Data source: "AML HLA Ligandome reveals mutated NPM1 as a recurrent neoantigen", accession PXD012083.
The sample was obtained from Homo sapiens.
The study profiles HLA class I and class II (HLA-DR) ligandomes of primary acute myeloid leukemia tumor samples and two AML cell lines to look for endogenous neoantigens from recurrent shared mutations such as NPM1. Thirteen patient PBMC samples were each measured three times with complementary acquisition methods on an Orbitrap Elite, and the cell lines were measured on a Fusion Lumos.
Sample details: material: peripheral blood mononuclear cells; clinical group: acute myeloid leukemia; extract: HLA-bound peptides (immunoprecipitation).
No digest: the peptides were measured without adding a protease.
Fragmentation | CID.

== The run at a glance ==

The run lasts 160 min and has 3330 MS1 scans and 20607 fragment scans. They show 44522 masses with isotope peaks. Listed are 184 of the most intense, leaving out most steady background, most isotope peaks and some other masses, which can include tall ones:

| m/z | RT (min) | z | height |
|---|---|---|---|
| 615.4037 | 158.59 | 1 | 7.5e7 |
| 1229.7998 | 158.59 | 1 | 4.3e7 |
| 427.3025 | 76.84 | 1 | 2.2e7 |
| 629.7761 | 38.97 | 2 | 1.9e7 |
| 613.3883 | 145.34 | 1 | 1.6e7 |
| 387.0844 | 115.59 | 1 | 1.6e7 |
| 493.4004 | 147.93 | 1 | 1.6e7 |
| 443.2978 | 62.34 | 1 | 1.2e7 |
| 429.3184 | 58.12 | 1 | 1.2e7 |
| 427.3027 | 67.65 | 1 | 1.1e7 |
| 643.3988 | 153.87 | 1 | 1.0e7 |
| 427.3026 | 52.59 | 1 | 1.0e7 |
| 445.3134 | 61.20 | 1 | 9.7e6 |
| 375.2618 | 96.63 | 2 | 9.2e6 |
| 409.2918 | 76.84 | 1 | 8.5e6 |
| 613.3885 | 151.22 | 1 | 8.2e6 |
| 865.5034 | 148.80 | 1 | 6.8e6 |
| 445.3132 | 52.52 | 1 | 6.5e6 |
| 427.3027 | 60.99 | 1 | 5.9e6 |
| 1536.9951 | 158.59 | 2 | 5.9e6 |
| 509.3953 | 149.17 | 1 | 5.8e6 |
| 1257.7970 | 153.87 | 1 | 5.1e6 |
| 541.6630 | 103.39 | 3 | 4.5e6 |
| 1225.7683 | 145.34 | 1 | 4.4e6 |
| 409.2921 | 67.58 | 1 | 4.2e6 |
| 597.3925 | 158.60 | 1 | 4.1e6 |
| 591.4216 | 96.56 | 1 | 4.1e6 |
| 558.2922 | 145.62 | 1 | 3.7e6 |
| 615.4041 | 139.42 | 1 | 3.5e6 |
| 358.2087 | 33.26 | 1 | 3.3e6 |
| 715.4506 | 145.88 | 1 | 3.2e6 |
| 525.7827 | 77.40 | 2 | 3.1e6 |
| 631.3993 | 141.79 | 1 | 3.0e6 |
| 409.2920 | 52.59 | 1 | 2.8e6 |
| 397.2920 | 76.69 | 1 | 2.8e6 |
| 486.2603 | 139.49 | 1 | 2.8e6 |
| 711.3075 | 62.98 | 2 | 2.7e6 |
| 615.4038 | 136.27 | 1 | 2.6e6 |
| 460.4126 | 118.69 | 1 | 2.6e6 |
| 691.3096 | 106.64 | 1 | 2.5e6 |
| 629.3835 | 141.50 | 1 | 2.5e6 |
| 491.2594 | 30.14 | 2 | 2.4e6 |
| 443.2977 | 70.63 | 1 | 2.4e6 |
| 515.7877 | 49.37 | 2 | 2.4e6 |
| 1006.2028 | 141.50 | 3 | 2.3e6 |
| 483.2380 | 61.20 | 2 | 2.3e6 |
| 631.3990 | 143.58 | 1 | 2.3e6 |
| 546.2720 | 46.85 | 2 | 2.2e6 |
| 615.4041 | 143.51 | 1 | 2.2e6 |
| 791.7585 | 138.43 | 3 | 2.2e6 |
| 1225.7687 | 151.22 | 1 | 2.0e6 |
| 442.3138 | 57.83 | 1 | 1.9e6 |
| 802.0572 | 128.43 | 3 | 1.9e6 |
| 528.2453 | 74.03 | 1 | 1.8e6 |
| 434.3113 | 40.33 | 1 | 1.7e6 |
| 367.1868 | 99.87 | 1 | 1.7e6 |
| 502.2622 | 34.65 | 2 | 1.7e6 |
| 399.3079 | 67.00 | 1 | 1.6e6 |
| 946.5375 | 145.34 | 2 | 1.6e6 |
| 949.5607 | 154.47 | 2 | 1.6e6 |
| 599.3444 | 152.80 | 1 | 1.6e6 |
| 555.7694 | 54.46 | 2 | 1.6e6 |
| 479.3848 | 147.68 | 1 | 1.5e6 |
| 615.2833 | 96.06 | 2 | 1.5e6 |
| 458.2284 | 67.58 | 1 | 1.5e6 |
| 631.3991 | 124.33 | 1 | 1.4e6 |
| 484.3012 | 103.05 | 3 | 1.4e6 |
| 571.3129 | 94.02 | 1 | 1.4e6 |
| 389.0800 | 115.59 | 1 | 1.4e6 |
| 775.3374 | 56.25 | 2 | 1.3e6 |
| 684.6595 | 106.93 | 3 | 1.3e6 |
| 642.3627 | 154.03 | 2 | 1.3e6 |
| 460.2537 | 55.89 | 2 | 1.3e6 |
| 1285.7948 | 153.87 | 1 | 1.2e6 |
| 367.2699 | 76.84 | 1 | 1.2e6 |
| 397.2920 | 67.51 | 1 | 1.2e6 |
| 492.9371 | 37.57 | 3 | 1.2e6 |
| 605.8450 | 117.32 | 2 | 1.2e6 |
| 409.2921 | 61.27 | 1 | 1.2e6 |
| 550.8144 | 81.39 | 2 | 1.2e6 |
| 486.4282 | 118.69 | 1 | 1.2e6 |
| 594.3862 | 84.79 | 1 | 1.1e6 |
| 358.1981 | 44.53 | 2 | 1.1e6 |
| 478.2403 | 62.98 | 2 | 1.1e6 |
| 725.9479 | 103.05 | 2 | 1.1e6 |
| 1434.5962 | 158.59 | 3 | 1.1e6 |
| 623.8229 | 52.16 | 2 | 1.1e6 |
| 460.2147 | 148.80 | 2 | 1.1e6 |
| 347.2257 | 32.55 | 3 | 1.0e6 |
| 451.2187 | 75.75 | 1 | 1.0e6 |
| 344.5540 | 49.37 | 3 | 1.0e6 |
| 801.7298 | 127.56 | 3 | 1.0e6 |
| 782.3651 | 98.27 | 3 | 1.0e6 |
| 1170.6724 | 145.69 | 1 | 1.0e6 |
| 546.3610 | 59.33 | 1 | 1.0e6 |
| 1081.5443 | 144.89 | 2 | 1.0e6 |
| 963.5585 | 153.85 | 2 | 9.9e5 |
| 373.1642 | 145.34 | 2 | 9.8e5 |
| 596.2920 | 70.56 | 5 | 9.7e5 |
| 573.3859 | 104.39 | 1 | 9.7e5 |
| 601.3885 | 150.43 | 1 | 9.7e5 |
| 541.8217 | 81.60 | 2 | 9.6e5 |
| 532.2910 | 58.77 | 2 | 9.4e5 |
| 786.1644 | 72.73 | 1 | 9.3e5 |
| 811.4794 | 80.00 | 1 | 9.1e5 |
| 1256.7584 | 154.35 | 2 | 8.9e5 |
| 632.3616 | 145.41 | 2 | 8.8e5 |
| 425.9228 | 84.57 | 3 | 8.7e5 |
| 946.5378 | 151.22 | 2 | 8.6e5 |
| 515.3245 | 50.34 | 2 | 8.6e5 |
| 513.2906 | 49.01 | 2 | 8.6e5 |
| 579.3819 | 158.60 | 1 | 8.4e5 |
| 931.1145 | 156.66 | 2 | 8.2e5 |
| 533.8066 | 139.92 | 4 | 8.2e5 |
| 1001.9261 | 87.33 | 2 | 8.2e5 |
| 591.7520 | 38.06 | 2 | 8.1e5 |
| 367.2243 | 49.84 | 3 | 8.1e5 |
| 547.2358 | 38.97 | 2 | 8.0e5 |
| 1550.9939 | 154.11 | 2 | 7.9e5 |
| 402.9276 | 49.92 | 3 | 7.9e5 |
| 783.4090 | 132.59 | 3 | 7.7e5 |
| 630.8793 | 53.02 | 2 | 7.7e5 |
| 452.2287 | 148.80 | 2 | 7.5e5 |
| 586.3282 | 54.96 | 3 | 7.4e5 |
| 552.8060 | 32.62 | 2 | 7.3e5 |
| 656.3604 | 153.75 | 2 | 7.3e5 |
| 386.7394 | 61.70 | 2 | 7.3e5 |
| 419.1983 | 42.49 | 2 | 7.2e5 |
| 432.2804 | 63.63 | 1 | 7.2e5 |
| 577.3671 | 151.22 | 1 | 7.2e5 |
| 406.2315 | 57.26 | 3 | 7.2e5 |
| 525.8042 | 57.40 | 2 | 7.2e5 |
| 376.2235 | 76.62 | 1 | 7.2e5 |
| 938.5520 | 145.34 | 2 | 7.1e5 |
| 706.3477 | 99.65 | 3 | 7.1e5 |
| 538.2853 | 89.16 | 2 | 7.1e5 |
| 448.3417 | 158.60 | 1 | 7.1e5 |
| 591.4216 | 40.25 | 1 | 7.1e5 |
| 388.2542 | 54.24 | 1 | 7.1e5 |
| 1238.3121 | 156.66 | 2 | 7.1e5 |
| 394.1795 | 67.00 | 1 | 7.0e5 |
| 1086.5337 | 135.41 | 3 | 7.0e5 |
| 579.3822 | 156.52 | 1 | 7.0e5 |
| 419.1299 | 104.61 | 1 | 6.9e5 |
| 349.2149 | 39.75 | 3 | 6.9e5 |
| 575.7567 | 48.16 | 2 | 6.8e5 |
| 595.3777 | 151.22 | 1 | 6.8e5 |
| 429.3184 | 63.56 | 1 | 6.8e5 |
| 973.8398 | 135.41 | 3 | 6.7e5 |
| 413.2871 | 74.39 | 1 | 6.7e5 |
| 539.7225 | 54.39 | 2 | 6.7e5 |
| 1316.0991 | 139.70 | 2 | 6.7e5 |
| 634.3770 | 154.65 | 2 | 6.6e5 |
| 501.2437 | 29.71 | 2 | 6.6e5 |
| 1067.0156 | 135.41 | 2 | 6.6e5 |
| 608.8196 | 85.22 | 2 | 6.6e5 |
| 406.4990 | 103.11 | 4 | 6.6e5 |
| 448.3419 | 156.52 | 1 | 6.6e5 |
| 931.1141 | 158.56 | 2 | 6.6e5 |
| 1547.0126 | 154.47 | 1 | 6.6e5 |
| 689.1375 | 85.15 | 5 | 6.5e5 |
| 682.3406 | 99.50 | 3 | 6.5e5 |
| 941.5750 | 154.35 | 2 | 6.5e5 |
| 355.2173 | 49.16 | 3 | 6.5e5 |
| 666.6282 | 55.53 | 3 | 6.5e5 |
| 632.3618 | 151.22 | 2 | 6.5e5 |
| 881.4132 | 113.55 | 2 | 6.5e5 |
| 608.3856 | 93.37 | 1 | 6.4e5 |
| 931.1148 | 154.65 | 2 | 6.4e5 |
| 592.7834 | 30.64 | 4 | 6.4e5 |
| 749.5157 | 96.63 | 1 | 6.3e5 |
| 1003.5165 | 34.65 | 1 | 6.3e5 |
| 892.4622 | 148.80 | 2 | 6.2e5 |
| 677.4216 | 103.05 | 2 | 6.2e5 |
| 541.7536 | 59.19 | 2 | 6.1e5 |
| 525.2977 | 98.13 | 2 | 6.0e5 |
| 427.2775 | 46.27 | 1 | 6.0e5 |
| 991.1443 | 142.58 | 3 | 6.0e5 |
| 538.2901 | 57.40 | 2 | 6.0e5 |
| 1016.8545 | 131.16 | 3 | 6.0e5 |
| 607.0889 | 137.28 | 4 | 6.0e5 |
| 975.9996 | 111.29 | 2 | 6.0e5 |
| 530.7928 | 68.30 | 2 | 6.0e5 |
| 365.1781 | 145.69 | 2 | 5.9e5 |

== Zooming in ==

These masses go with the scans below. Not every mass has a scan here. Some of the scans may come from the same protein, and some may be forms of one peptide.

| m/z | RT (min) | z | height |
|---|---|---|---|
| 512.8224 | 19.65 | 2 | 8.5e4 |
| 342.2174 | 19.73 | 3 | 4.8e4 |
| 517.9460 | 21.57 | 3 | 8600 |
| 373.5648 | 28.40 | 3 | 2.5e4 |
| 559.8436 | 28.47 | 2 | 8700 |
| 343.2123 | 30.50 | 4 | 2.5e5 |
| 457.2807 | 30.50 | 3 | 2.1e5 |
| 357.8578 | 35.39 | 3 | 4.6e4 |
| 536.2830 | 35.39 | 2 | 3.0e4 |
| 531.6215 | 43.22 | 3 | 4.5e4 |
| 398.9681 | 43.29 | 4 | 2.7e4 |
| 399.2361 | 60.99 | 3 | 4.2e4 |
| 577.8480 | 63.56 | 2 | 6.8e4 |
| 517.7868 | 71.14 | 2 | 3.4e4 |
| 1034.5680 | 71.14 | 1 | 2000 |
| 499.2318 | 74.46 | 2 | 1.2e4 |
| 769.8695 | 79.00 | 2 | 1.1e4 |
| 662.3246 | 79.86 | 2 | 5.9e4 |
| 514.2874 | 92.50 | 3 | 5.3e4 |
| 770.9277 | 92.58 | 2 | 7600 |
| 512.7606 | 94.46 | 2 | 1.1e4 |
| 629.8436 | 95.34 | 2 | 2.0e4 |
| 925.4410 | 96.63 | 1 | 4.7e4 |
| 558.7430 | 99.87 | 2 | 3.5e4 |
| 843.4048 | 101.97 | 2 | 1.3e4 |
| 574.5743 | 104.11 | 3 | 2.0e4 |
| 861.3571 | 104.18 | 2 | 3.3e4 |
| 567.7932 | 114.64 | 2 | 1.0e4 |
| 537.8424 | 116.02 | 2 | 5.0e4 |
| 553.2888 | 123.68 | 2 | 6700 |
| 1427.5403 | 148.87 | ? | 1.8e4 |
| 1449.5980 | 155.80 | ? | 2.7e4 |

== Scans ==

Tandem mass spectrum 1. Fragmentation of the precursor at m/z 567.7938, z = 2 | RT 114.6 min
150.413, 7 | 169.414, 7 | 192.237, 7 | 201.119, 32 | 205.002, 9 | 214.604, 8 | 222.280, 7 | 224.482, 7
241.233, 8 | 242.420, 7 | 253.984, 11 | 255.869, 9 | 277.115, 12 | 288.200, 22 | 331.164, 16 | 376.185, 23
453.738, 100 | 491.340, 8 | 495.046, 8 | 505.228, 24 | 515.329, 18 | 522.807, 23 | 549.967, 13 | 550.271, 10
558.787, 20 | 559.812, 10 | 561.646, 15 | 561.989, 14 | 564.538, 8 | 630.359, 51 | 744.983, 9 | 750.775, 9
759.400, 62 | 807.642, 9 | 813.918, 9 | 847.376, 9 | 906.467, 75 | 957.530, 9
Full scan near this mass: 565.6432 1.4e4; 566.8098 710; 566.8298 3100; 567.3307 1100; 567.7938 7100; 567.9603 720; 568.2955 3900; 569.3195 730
What it could be:
1) DLFEDGGIIR, probability 0.99
What each peak is:
453.738  y8^2
906.467  y8
759.400  y7
630.359  y6
201.119  a2
505.228  b4
376.185  b3
288.200  y2
558.787  prec-H2O^2
515.329  y5
847.376  b8

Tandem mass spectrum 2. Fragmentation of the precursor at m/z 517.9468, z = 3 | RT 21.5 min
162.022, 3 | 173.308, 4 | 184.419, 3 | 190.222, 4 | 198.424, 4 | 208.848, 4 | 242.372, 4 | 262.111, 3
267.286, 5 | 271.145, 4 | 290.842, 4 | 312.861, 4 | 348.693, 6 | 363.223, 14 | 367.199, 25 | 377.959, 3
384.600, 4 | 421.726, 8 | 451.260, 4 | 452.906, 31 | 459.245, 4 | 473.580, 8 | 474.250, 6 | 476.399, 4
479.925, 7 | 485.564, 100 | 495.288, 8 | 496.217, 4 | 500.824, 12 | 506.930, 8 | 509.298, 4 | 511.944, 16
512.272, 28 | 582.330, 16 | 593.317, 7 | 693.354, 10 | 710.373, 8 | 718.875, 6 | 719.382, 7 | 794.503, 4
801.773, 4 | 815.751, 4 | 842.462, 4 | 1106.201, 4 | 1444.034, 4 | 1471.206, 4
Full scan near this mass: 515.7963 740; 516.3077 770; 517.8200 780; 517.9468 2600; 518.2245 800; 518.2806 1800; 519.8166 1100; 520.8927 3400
What it could be:
1) RNKVSQEQSKPPGP, probability 0.90
What each peak is:
512.272  prec-NH3^3
367.199  y4
511.944  prec-H2O^3
582.330  y6
693.354  y7-NH3
495.288  y5
421.726  b7^2
710.373  y7
593.317  b10^2
719.382  b13^2 M+1
348.693  b6-NH3^2
718.875  b13^2
842.462  b7

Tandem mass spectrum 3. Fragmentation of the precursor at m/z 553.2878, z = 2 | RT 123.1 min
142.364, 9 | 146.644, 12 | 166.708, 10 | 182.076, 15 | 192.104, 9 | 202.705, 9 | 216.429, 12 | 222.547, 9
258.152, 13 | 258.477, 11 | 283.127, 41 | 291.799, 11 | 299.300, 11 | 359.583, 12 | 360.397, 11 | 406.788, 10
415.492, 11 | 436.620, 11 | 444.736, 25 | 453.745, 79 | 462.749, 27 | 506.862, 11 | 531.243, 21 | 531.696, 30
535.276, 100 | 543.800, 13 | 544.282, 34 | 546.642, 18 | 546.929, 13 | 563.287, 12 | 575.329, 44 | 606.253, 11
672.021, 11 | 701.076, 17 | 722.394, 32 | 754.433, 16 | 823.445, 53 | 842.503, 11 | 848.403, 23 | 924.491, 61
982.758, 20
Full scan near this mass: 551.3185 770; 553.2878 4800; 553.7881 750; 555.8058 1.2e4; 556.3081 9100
What it could be:
1) TRLGFFTTY, probability 0.98
What each peak is:
453.745  b8-H2O^2
924.491  b8
823.445  b7
575.329  b5
283.127  y2
544.282  prec-H2O^2
722.394  b6
462.749  b8^2
848.403  y7
531.243  y4
258.152  b2

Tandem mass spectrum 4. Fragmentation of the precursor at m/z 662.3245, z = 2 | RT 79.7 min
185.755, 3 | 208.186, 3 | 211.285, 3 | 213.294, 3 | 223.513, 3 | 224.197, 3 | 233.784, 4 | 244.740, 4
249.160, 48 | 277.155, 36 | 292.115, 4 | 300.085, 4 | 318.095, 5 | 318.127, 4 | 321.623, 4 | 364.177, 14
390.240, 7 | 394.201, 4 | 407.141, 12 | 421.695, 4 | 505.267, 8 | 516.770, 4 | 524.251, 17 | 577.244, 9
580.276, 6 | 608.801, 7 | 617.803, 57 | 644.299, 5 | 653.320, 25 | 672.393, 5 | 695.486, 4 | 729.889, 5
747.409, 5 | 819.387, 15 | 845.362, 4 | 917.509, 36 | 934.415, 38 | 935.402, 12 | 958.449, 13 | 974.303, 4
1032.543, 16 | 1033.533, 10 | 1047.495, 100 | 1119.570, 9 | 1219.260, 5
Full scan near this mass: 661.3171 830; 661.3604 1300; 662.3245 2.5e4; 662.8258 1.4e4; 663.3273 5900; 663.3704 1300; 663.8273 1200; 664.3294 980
What it could be:
1) YIIDNKGIDSDA, probability 0.99
What each peak is:
1047.495  y10
617.803  b11^2
249.160  a2
934.415  y9
917.509  b8
277.155  b2
653.320  prec-H2O^2
524.251  y10^2
1032.543  b9
819.387  y8
407.141  y4
577.244  y6
1119.570  b10
505.267  b4
608.801  b11-H2O^2
390.240  b3
318.095  int(DSD)
747.409  b6
394.201  b7-NH3^2
516.770  b9^2
300.085  int(DSD-H2O)
292.115  y3

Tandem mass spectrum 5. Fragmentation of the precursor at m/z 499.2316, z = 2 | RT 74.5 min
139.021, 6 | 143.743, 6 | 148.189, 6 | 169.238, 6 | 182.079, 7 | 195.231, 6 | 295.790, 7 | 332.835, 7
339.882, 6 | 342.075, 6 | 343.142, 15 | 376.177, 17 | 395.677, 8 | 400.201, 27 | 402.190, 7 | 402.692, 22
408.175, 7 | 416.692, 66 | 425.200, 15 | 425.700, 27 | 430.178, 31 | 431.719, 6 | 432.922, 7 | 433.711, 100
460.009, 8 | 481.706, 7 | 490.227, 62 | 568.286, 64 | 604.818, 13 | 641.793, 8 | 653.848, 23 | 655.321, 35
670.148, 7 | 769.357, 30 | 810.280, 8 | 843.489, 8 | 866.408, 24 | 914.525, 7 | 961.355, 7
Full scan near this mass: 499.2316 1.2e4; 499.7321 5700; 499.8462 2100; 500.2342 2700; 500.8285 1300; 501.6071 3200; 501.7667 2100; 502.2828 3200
What it could be:
1) MPNSPAPHF, probability 0.99
What each peak is:
433.711  y8^2
416.692  b8^2
568.286  y5
490.227  prec-H2O^2
655.321  y6
430.178  b4
769.357  y7
400.201  y3
866.408  y8
376.177  y7-H2O^2
425.200  y8-NH3^2
343.142  b3
408.175  b8-NH3^2

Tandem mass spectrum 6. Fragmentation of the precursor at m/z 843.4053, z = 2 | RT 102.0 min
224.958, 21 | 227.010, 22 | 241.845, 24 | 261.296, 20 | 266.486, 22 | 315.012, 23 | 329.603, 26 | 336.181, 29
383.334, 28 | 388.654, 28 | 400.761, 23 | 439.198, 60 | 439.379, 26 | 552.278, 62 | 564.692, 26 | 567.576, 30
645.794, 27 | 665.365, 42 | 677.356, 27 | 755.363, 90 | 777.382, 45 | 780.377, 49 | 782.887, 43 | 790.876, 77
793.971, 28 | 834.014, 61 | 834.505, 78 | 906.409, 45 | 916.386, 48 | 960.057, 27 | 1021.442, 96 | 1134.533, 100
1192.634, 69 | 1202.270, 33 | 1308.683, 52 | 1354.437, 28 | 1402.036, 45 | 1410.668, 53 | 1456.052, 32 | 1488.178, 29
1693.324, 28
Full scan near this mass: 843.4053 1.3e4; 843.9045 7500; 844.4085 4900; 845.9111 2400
What it could be:
1) FQYIIDNKGIDSDAS, probability 0.99
What each peak is:
1134.533  y11
1021.442  y10
755.363  b13^2
790.876  b14^2
1192.634  b10
552.278  b4
439.198  b3
1410.668  y13
906.409  y9
665.365  b5

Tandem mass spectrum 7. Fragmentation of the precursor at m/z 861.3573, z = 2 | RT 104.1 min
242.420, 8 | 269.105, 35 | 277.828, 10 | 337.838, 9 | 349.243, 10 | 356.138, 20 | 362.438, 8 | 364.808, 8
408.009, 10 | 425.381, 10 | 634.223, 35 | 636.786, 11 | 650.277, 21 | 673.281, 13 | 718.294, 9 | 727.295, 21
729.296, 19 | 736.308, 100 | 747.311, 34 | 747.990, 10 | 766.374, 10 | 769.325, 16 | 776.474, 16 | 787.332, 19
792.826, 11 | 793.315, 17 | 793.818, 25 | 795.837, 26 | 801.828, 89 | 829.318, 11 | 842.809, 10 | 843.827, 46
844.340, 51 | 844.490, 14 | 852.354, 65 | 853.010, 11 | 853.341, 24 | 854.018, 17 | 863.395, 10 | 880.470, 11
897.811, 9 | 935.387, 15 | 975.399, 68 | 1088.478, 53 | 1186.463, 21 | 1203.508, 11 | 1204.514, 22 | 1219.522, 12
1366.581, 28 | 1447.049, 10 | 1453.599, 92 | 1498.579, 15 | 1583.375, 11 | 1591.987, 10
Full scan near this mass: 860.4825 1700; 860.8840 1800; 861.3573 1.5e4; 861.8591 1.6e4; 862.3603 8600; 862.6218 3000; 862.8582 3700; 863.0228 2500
What it could be:
1) MHSYDLGMNHLGDMT, probability 0.99
What each peak is:
736.308  b13^2
1453.599  y13
801.828  b14^2
975.399  y9
852.354  prec-H2O^2
1088.478  y10
269.105  b2
634.223  b5
747.311  b6
1366.581  y12
795.837  y14^2
793.818  b14-NH3^2 M+1
727.295  y13^2
1186.463  b10
650.277  b11^2
356.138  b3
787.332  y7
729.296  b6-H2O
793.315  b14-NH3^2
769.325  y7-H2O
935.387  b8
792.826  b14-H2O^2
1203.508  y11
718.294  y13-H2O^2

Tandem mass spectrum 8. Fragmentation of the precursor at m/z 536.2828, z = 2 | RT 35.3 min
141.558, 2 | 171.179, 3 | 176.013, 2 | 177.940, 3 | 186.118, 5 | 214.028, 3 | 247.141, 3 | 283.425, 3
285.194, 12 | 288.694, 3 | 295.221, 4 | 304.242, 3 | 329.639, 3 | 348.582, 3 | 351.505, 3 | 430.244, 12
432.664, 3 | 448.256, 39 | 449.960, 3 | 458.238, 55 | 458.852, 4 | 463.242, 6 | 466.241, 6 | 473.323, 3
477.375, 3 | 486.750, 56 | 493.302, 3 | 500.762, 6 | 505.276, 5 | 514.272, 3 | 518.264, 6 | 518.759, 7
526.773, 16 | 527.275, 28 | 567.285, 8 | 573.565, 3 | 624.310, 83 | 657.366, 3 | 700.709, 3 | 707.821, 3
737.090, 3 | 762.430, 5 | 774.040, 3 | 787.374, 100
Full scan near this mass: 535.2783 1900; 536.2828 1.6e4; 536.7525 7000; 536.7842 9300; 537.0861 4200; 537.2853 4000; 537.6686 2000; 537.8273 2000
What it could be:
1) VGKYGTRYGA, probability 0.99
What each peak is:
787.374  y7
624.310  y6
486.750  y9^2
458.238  y8^2
448.256  b4
527.275  prec-H2O^2
285.194  b3
430.244  b4-H2O
567.285  y5
463.242  b8^2
466.241  y4
762.430  b7
505.276  b5

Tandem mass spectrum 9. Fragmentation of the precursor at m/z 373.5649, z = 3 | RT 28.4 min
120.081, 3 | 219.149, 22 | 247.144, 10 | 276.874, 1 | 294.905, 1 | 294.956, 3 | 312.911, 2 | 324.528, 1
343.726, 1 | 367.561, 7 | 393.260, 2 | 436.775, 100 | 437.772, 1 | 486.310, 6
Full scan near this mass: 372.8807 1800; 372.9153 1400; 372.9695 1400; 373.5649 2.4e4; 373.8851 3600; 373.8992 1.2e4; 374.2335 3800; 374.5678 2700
What it could be:
1) FVSLVRKNR, probability 0.90
What each peak is:
436.775  y7^2
219.149  a2
247.144  b2
367.561  prec-H2O^3
486.310  y8^2
120.081  Imm-F
393.260  y6^2

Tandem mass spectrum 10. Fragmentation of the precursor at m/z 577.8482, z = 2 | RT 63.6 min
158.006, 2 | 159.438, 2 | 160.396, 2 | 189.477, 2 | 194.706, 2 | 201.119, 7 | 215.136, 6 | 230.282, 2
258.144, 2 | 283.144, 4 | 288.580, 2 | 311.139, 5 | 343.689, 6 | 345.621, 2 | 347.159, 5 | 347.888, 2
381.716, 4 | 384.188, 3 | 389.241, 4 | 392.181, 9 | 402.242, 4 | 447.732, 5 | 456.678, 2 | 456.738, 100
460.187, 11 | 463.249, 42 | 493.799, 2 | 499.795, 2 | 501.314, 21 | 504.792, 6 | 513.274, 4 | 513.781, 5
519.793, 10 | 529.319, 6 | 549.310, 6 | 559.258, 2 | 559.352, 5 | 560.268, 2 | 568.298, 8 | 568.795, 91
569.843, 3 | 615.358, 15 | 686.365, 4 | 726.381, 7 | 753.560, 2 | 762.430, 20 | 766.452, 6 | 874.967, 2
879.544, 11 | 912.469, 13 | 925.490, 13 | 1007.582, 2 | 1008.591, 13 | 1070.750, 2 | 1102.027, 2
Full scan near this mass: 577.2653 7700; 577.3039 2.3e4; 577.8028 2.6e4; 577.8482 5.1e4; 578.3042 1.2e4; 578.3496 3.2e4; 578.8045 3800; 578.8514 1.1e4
What it could be:
1) PSQARLLIEK, probability 0.70
What each peak is:
1008.591  b9
879.544  b8
529.319  y9^2
766.452  b7
504.792  b9^2
389.241  y3
384.188  b4
258.144  y2-H2O
Looks chimeric with: DIYFNPKTR (2+, m/z 577.30): b3 392.181, y4 501.314, y5 615.358, y6 762.430, y7 925.490

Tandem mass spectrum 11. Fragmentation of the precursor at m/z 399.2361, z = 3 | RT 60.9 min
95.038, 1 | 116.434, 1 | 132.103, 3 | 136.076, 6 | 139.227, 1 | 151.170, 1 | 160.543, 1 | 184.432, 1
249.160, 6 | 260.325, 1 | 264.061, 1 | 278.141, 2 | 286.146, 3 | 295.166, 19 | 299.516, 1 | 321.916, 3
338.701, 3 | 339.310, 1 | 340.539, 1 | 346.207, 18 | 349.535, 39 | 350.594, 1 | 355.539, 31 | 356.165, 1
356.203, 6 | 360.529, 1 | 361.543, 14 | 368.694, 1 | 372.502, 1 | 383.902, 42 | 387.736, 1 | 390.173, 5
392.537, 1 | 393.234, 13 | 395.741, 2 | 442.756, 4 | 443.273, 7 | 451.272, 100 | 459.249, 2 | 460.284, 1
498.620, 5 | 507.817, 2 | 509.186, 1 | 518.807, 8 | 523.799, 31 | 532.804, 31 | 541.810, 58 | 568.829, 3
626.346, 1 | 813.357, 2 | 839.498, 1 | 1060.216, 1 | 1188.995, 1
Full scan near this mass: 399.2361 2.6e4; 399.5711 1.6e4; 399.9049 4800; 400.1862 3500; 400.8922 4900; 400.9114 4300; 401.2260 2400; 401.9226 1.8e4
What it could be: none found

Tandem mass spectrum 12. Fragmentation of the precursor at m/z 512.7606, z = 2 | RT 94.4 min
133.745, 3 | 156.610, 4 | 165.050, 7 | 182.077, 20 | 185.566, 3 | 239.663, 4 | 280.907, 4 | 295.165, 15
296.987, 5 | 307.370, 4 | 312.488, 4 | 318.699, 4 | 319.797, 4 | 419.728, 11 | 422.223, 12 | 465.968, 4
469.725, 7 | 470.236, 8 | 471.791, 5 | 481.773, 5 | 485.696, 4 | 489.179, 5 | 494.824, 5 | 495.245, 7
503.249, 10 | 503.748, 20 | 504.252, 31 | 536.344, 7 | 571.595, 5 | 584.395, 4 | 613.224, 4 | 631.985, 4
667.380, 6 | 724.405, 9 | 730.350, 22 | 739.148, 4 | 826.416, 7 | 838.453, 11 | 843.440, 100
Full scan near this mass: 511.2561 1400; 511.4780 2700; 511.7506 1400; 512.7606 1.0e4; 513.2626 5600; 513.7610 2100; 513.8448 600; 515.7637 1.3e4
What it could be:
1) DANGMKILY, probability 0.99
What each peak is:
843.440  b8
504.252  prec-NH3^2
730.350  b7
295.165  y2
422.223  b8^2
838.453  y7
419.728  y7^2
724.405  y6
536.344  y4
826.416  b8-NH3
667.380  y5
489.179  b5

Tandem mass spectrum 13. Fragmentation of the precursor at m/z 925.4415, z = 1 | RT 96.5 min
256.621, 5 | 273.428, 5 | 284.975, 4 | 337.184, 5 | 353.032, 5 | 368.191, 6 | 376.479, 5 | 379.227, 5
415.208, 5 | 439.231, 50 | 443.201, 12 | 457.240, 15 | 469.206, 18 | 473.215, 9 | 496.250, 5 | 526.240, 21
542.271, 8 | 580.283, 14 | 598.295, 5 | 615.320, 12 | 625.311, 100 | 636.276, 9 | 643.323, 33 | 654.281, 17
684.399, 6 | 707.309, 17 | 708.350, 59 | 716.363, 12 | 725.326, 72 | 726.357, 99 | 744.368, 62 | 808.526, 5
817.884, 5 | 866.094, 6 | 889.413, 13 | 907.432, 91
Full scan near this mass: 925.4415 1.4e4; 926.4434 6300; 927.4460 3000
What it could be:
1) TVAGGAWTY, probability 0.99
What each peak is:
625.311  b7-H2O
726.357  b8-H2O
907.432  prec-H2O
725.326  y7
744.368  b8
439.231  b6-H2O
643.323  b7
469.206  y3
654.281  y6
707.309  y7-H2O
457.240  b6
615.320  a7
636.276  y6-H2O
368.191  b5-H2O

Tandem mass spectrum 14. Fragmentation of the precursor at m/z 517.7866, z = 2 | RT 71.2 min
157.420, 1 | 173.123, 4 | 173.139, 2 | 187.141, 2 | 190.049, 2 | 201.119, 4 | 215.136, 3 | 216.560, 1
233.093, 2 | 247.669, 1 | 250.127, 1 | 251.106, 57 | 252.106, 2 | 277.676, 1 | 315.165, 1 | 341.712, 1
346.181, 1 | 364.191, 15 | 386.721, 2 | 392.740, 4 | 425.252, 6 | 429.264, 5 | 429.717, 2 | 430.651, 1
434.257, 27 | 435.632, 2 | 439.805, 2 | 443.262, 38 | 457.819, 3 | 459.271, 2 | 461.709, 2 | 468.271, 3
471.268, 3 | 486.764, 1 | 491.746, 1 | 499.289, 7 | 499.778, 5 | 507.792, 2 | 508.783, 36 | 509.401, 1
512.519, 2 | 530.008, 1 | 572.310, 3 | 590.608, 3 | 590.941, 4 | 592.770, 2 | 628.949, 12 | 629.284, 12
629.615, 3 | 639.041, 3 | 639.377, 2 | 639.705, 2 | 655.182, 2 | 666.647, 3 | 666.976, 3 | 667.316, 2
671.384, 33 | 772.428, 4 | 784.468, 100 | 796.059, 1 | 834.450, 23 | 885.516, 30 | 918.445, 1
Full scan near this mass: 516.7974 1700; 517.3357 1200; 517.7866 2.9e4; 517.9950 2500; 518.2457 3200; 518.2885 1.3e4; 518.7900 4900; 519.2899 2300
What it could be:
1) TVNRTVITM, probability 0.99
What each peak is:
784.468  b7
251.106  y2
443.262  b8^2
508.783  prec-H2O^2
671.384  b6
885.516  b8
434.257  b8-H2O^2
834.450  y7
364.191  y3
392.740  b7^2
471.268  b4
572.310  b5
233.093  y2-H2O
346.181  y3-H2O
315.165  b3

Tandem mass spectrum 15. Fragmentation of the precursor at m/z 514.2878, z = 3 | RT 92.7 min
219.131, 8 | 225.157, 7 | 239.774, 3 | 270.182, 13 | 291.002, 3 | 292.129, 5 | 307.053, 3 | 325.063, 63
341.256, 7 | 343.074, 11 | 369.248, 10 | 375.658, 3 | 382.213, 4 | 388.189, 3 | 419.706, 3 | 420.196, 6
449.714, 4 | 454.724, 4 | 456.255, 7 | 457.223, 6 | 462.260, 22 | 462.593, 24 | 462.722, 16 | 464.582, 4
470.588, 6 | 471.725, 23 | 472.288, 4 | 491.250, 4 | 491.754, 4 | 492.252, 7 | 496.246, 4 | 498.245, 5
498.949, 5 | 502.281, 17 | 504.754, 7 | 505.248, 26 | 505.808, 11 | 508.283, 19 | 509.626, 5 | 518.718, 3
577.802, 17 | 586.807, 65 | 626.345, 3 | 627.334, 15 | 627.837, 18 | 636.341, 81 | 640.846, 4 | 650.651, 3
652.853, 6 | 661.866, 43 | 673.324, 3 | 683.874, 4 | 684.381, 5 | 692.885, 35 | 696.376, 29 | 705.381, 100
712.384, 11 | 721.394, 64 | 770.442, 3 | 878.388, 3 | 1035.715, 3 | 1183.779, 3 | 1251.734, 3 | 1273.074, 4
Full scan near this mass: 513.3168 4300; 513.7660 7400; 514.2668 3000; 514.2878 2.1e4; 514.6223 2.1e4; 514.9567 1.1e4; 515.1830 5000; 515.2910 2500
What it could be:
1) VGIVGKYGTRYGASL, probability 0.99
What each peak is:
705.381  b14^2
636.341  y12^2
586.807  y11^2
721.394  y14^2
661.866  b13^2
692.885  y13^2
696.376  b14-H2O^2
462.593  y13^3 M+1
462.260  y13^3
508.283  prec-H2O^3
627.837  y12-H2O^2 M+1
577.802  y11-H2O^2
627.334  y12-H2O^2
270.182  b3
712.384  y14-H2O^2
369.248  b4
219.131  y2
341.256  a4
492.252  y5-H2O
652.853  b13-H2O^2
292.129  int(YGA)
684.381  y13-H2O^2 M+1
683.874  y13-H2O^2
626.345  b12^2

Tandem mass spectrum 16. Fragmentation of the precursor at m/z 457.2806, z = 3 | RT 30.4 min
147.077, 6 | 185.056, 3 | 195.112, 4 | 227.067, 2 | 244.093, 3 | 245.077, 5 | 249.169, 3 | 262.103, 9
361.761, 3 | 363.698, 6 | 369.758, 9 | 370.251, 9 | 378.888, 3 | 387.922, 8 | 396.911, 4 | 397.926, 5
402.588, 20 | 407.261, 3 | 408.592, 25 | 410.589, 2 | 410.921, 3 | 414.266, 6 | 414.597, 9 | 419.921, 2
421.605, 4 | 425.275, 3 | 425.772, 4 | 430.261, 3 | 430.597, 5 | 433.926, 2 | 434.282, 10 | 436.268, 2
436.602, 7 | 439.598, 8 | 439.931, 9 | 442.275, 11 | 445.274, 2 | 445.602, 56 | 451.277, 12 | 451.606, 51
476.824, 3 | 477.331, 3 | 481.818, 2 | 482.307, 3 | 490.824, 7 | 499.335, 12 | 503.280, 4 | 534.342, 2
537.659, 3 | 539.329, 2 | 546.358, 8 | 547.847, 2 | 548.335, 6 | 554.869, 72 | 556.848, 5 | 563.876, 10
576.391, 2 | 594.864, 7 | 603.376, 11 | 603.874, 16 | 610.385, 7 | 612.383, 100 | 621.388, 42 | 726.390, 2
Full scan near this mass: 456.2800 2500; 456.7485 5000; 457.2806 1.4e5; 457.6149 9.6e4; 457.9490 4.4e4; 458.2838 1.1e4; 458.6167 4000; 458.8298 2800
What it could be:
1) AIRRLKELKDQ, probability 0.99
What each peak is:
612.383  b10^2
554.869  b9^2
451.606  prec-NH3^3
603.874  b10-NH3^2
451.277  prec-H2O^3
603.376  b10-H2O^2
434.282  b7^2
369.758  b6^2
262.103  y2
546.358  b9-NH3^2
490.824  b8^2
147.077  y1
245.077  y2-NH3
503.280  y4
482.307  b8-NH3^2
425.275  b7-H2O^2
249.169  b4^2
244.093  y2-H2O
481.818  b8-H2O^2

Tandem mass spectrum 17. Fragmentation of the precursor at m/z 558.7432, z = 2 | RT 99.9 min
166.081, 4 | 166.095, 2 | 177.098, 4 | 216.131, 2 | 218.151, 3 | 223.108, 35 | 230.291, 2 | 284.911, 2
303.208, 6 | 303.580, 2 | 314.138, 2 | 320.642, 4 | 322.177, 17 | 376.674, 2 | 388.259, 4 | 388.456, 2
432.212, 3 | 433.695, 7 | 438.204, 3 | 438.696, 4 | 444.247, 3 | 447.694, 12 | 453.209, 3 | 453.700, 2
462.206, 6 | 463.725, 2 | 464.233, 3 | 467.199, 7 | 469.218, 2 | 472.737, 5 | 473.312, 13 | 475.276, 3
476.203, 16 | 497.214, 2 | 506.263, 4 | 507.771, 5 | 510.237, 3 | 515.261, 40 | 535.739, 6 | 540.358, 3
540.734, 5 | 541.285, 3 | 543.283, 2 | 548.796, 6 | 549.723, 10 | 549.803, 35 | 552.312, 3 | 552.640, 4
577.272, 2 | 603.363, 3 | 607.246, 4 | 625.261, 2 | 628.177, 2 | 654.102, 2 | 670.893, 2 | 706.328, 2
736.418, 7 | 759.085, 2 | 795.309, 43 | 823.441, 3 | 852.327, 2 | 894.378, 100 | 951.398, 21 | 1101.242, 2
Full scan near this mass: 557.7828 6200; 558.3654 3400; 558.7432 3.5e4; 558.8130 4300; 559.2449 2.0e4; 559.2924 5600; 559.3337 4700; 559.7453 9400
What it could be:
1) GDRYDGMVGF, probability 0.99
What each peak is:
894.378  b8
795.309  b7
223.108  y2
951.398  b9
322.177  y3
476.203  b9^2
447.694  b8^2
467.199  b9-H2O^2
607.246  b5
510.237  y5
625.261  y6

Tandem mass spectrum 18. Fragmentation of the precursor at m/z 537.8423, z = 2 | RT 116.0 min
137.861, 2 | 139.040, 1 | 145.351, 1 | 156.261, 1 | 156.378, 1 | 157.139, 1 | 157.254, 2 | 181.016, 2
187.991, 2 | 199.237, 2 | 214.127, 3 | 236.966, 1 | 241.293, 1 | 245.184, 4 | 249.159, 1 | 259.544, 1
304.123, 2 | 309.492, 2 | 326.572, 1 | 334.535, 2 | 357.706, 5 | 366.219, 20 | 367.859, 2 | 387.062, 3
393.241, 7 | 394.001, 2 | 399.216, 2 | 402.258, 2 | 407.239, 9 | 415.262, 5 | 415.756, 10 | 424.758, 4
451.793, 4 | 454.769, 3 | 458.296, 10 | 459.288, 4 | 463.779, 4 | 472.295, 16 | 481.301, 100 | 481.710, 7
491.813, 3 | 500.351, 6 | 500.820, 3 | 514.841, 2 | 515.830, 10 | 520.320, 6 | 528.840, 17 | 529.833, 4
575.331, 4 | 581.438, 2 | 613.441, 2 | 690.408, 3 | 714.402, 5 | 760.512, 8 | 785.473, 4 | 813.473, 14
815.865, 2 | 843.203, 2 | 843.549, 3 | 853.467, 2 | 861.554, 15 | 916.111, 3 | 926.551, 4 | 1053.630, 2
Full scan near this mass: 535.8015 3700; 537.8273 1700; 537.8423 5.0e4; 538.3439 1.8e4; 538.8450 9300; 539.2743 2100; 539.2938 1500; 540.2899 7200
What it could be:
1) GRTFLRVLL, probability 0.80
2) GRTFLRVLI, probability 0.15
What each peak is for the leading candidate:
366.219  b6^2
528.840  prec-H2O^2
472.295  b8^2
861.554  y7
813.473  b7-NH3
415.756  b7^2
407.239  b7-NH3^2
760.512  y6
500.351  y4
714.402  b6-NH3
357.706  b6-NH3^2
575.331  b5
926.551  b8-NH3
463.779  b8-NH3^2
245.184  y2
214.127  b2
500.820  y8-NH3^2
843.549  y7-H2O
613.441  y5

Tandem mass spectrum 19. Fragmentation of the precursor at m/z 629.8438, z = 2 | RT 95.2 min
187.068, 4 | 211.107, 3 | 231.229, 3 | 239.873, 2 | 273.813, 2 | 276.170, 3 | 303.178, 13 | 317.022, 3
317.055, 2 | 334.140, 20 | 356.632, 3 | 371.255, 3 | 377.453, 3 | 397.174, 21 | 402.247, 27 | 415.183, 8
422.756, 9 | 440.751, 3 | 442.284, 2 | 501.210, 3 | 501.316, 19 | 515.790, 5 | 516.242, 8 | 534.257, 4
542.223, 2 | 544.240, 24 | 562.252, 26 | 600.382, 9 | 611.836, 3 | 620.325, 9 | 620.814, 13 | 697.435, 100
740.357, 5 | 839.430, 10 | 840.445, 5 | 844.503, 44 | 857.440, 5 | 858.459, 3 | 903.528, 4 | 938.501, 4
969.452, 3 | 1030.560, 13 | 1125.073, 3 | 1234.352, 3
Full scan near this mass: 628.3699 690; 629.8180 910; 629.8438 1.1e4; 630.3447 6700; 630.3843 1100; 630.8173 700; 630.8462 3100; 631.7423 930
What it could be:
1) EVGEFPVVVQR, probability 0.99
What each peak is:
697.435  y6
844.503  y7
402.247  y3
562.252  b5
544.240  b5-H2O
397.174  b4-H2O
334.140  int(GEF)
501.316  y4
303.178  y2
839.430  b8-H2O
422.756  y7^2
600.382  y5
415.183  b4
515.790  y9^2
740.357  b7-H2O
857.440  b8
938.501  b9-H2O
534.257  a5
211.107  b2-H2O

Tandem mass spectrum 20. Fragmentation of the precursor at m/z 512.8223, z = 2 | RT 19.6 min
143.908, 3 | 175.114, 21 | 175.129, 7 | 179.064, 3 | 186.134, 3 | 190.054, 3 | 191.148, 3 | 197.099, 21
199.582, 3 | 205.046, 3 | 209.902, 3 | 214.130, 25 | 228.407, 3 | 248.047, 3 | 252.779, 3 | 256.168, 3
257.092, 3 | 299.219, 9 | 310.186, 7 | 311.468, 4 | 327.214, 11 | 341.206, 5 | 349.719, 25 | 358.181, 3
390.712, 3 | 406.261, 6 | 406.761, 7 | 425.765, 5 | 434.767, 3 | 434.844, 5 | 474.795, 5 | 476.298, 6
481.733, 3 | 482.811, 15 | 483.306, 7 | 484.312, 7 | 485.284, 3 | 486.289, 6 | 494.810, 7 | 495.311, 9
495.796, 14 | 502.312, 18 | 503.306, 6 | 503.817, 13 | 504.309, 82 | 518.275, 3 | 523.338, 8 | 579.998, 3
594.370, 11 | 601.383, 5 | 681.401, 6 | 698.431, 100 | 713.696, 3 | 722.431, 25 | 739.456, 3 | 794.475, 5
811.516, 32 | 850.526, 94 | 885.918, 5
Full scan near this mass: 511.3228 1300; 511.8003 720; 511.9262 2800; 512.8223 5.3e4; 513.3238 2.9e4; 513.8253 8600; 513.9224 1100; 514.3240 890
What it could be:
1) GRIPVAQKR, probability 0.99
What each peak is:
698.431  y6
850.526  b8
504.309  prec-NH3^2
811.516  y7
349.719  y6^2
722.431  b7
214.130  b2
502.312  y4
503.817  prec-H2O^2
594.370  b6
327.214  b3
299.219  a3
523.338  b5
484.312  y8^2
310.186  b3-NH3
406.261  y7^2
681.401  y6-NH3
601.383  y5
341.206  y6-NH3^2
425.765  b8^2
485.284  y4-NH3
186.134  a2

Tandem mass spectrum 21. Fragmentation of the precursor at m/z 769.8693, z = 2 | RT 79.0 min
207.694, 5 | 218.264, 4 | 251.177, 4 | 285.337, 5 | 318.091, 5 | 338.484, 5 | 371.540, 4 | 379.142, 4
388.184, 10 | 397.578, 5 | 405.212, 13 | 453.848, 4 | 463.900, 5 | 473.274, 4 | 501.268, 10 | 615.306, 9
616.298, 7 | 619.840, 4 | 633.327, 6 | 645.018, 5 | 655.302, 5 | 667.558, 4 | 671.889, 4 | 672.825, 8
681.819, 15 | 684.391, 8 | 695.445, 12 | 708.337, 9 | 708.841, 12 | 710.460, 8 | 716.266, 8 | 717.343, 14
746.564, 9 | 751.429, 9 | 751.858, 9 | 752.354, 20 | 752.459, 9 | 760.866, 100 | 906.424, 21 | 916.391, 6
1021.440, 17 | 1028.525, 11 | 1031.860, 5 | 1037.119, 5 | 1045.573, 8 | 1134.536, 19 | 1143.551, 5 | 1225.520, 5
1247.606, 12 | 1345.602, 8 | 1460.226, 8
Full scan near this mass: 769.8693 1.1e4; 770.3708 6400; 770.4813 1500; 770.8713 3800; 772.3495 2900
Against scan 6, the neutral mass is about 147.07 Da lighter. Shared peaks include that scan's y9, y10 and y11. Shifted by that mass, divided by the ion's charge: scan 6's b4 to 405.212 (b3 here), b10 to 1045.573 (b9 here), b13^2 to 681.819 (b12^2 here), b14^2 to 717.343 (b13^2 here).
What it could be:
1) QYIIDNKGIDSDAS, probability 0.99
What each peak is:
760.866  prec-H2O^2
906.424  y9
1134.536  y11
1021.440  y10
681.819  b12^2
717.343  b13^2
405.212  b3
1247.606  b11
708.841  b13-NH3^2
1028.525  b9-NH3
501.268  b4-NH3
388.184  b3-NH3
615.306  b5-H2O
708.337  b13-H2O^2
1045.573  b9
1345.602  b12-NH3
672.825  b12-H2O^2
616.298  b5-NH3
633.327  b5
1143.551  b10-NH3
318.091  int(DSD)
379.142  y4

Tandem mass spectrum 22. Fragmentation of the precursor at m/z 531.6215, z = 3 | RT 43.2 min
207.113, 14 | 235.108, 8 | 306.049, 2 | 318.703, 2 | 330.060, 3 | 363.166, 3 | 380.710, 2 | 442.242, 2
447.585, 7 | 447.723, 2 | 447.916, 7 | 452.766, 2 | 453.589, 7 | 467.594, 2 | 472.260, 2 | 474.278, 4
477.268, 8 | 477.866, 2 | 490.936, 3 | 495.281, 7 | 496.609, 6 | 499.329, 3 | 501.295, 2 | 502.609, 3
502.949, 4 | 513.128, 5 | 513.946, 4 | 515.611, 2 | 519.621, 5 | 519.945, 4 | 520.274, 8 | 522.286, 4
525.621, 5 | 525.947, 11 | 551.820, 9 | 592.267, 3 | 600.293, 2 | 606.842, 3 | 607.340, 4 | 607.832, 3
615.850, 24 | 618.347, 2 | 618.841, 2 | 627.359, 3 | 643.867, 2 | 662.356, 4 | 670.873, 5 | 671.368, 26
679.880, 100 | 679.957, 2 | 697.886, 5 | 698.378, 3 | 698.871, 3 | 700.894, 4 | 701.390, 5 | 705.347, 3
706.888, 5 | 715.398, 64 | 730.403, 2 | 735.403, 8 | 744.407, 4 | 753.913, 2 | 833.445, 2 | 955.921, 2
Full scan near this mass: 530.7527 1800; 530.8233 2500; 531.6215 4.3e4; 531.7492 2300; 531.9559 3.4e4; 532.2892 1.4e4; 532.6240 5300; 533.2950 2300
What it could be:
1) YAQQLRKLRENSS, probability 0.99
What each peak is:
679.880  y11^2
715.398  y12^2
671.368  y11-NH3^2
615.850  y10^2
207.113  a2
525.947  prec-NH3^3
551.820  y9^2
235.108  b2
477.268  y12^3
735.403  b12-H2O^2
495.281  y8^2
453.589  y11^3
670.873  y11-H2O^2
525.621  prec-H2O^3
706.888  y12-NH3^2
701.390  b11^2 M+1
607.340  y10-NH3^2
744.407  b12^2
700.894  b11^2
705.347  y6
606.842  y10-H2O^2
363.166  b3
592.267  y5
833.445  y7
380.710  b6^2
501.295  b8^2
643.867  b10^2

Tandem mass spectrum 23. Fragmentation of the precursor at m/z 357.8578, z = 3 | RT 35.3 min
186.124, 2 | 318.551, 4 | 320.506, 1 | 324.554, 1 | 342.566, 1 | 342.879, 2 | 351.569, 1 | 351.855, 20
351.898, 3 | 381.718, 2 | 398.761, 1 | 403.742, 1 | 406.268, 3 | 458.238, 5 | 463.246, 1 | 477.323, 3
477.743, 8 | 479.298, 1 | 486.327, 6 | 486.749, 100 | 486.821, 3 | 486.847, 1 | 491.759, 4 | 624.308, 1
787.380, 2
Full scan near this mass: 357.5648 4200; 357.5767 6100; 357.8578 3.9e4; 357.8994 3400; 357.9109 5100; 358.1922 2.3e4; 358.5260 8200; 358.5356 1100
Same neutral mass as scan 8, in a different charge state and at about the same time. The peaks in common include that scan's b8^2, y6, y7, y8^2 and y9^2.
What it could be:
1) VGKYGTRYGA, probability 0.99
What each peak is:
486.749  y9^2
351.855  prec-H2O^3
477.743  y9-H2O^2
458.238  y8^2
491.759  b9^2
787.380  y7
381.718  b7^2
186.124  int(GK)
624.308  y6
463.246  b8^2

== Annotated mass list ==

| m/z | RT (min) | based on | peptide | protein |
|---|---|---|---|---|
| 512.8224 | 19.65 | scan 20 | GRIPVAQKR | MNDA |
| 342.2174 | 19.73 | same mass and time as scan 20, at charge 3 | GRIPVAQKR | MNDA |
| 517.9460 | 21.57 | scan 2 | RNKVSQEQSKPPGP | MNDA |
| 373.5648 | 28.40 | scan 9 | FVSLVRKNR | ITPR1 (or a close relative) |
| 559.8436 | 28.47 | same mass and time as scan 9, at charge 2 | FVSLVRKNR | ITPR1 (or a close relative) |
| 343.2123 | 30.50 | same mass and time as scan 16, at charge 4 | AIRRLKELKDQ | RPL37A (or a close relative) |
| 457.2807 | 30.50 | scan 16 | AIRRLKELKDQ | RPL37A (or a close relative) |
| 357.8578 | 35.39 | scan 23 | VGKYGTRYGA | RPL37A |
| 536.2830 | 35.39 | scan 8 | VGKYGTRYGA | RPL37A |
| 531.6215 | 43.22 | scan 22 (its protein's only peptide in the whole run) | YAQQLRKLRENSS | LRPPRC (rests on one peptide) |
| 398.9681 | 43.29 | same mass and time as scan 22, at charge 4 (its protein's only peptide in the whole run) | YAQQLRKLRENSS | LRPPRC (rests on one peptide) |
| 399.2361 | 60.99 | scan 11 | not assigned | - |
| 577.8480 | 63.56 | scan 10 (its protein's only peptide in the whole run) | PSQARLLIEK (uncertain) | PLCB3, if the peptide is right (rests on one peptide) |
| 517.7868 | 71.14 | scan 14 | TVNRTVITM | DOCK2 |
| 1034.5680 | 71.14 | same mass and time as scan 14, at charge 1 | TVNRTVITM | DOCK2 |
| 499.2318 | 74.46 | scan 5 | MPNSPAPHF | CRYBG1 |
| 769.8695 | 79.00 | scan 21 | QYIIDNKGIDSDAS | CTSS |
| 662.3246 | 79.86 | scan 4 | YIIDNKGIDSDA | CTSS |
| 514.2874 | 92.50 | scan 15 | VGIVGKYGTRYGASL | RPL37A |
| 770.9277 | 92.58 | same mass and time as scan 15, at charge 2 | VGIVGKYGTRYGASL | RPL37A |
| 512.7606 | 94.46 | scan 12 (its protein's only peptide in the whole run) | DANGMKILY | AGTPBP1 (rests on one peptide) |
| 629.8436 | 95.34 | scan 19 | EVGEFPVVVQR | DOK3 |
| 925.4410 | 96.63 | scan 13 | TVAGGAWTY | RPL37A |
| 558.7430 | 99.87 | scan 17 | GDRYDGMVGF | HNRNPK |
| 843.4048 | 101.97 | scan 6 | FQYIIDNKGIDSDAS | CTSS |
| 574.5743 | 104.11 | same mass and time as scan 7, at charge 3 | MHSYDLGMNHLGDMT | CTSS |
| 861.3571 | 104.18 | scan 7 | MHSYDLGMNHLGDMT | CTSS |
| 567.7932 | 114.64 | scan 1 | DLFEDGGIIR | FKBP5 |
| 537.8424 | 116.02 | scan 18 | GRTFLRVLL (I or L uncertain) | ITPR1 (or a close relative) |
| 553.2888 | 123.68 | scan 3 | TRLGFFTTY | RRP12 |
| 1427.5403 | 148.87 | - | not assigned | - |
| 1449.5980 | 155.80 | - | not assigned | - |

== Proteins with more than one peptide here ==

- Scans 2 and 20: 2 peptides of Myeloid cell nuclear differentiation antigen (MNDA, P41218). These scans cover residues 128-136 and 148-161 of its 407 residues.
- Scans 4, 6, 7 and 21: 4 peptides of Cathepsin S (CTSS, P25774). These scans cover residues 70-84 and 189-203 of its 331 residues.
- Scans 8, 13, 15, 16 and 23: 4 peptides of Large ribosomal subunit protein eL43 (RPL37A, P61513). These scans cover residues 8-22, 63-71 and 82-92 of its 92 residues. 1 of the peptides could also come from a close relative.
- Scans 9 and 18: 2 peptides of Inositol 1,4,5-trisphosphate-gated calcium channel ITPR1 (ITPR1, Q14643). These scans cover residues 618-626 and 1067-1075 of its 2758 residues. Each could also come from a close relative.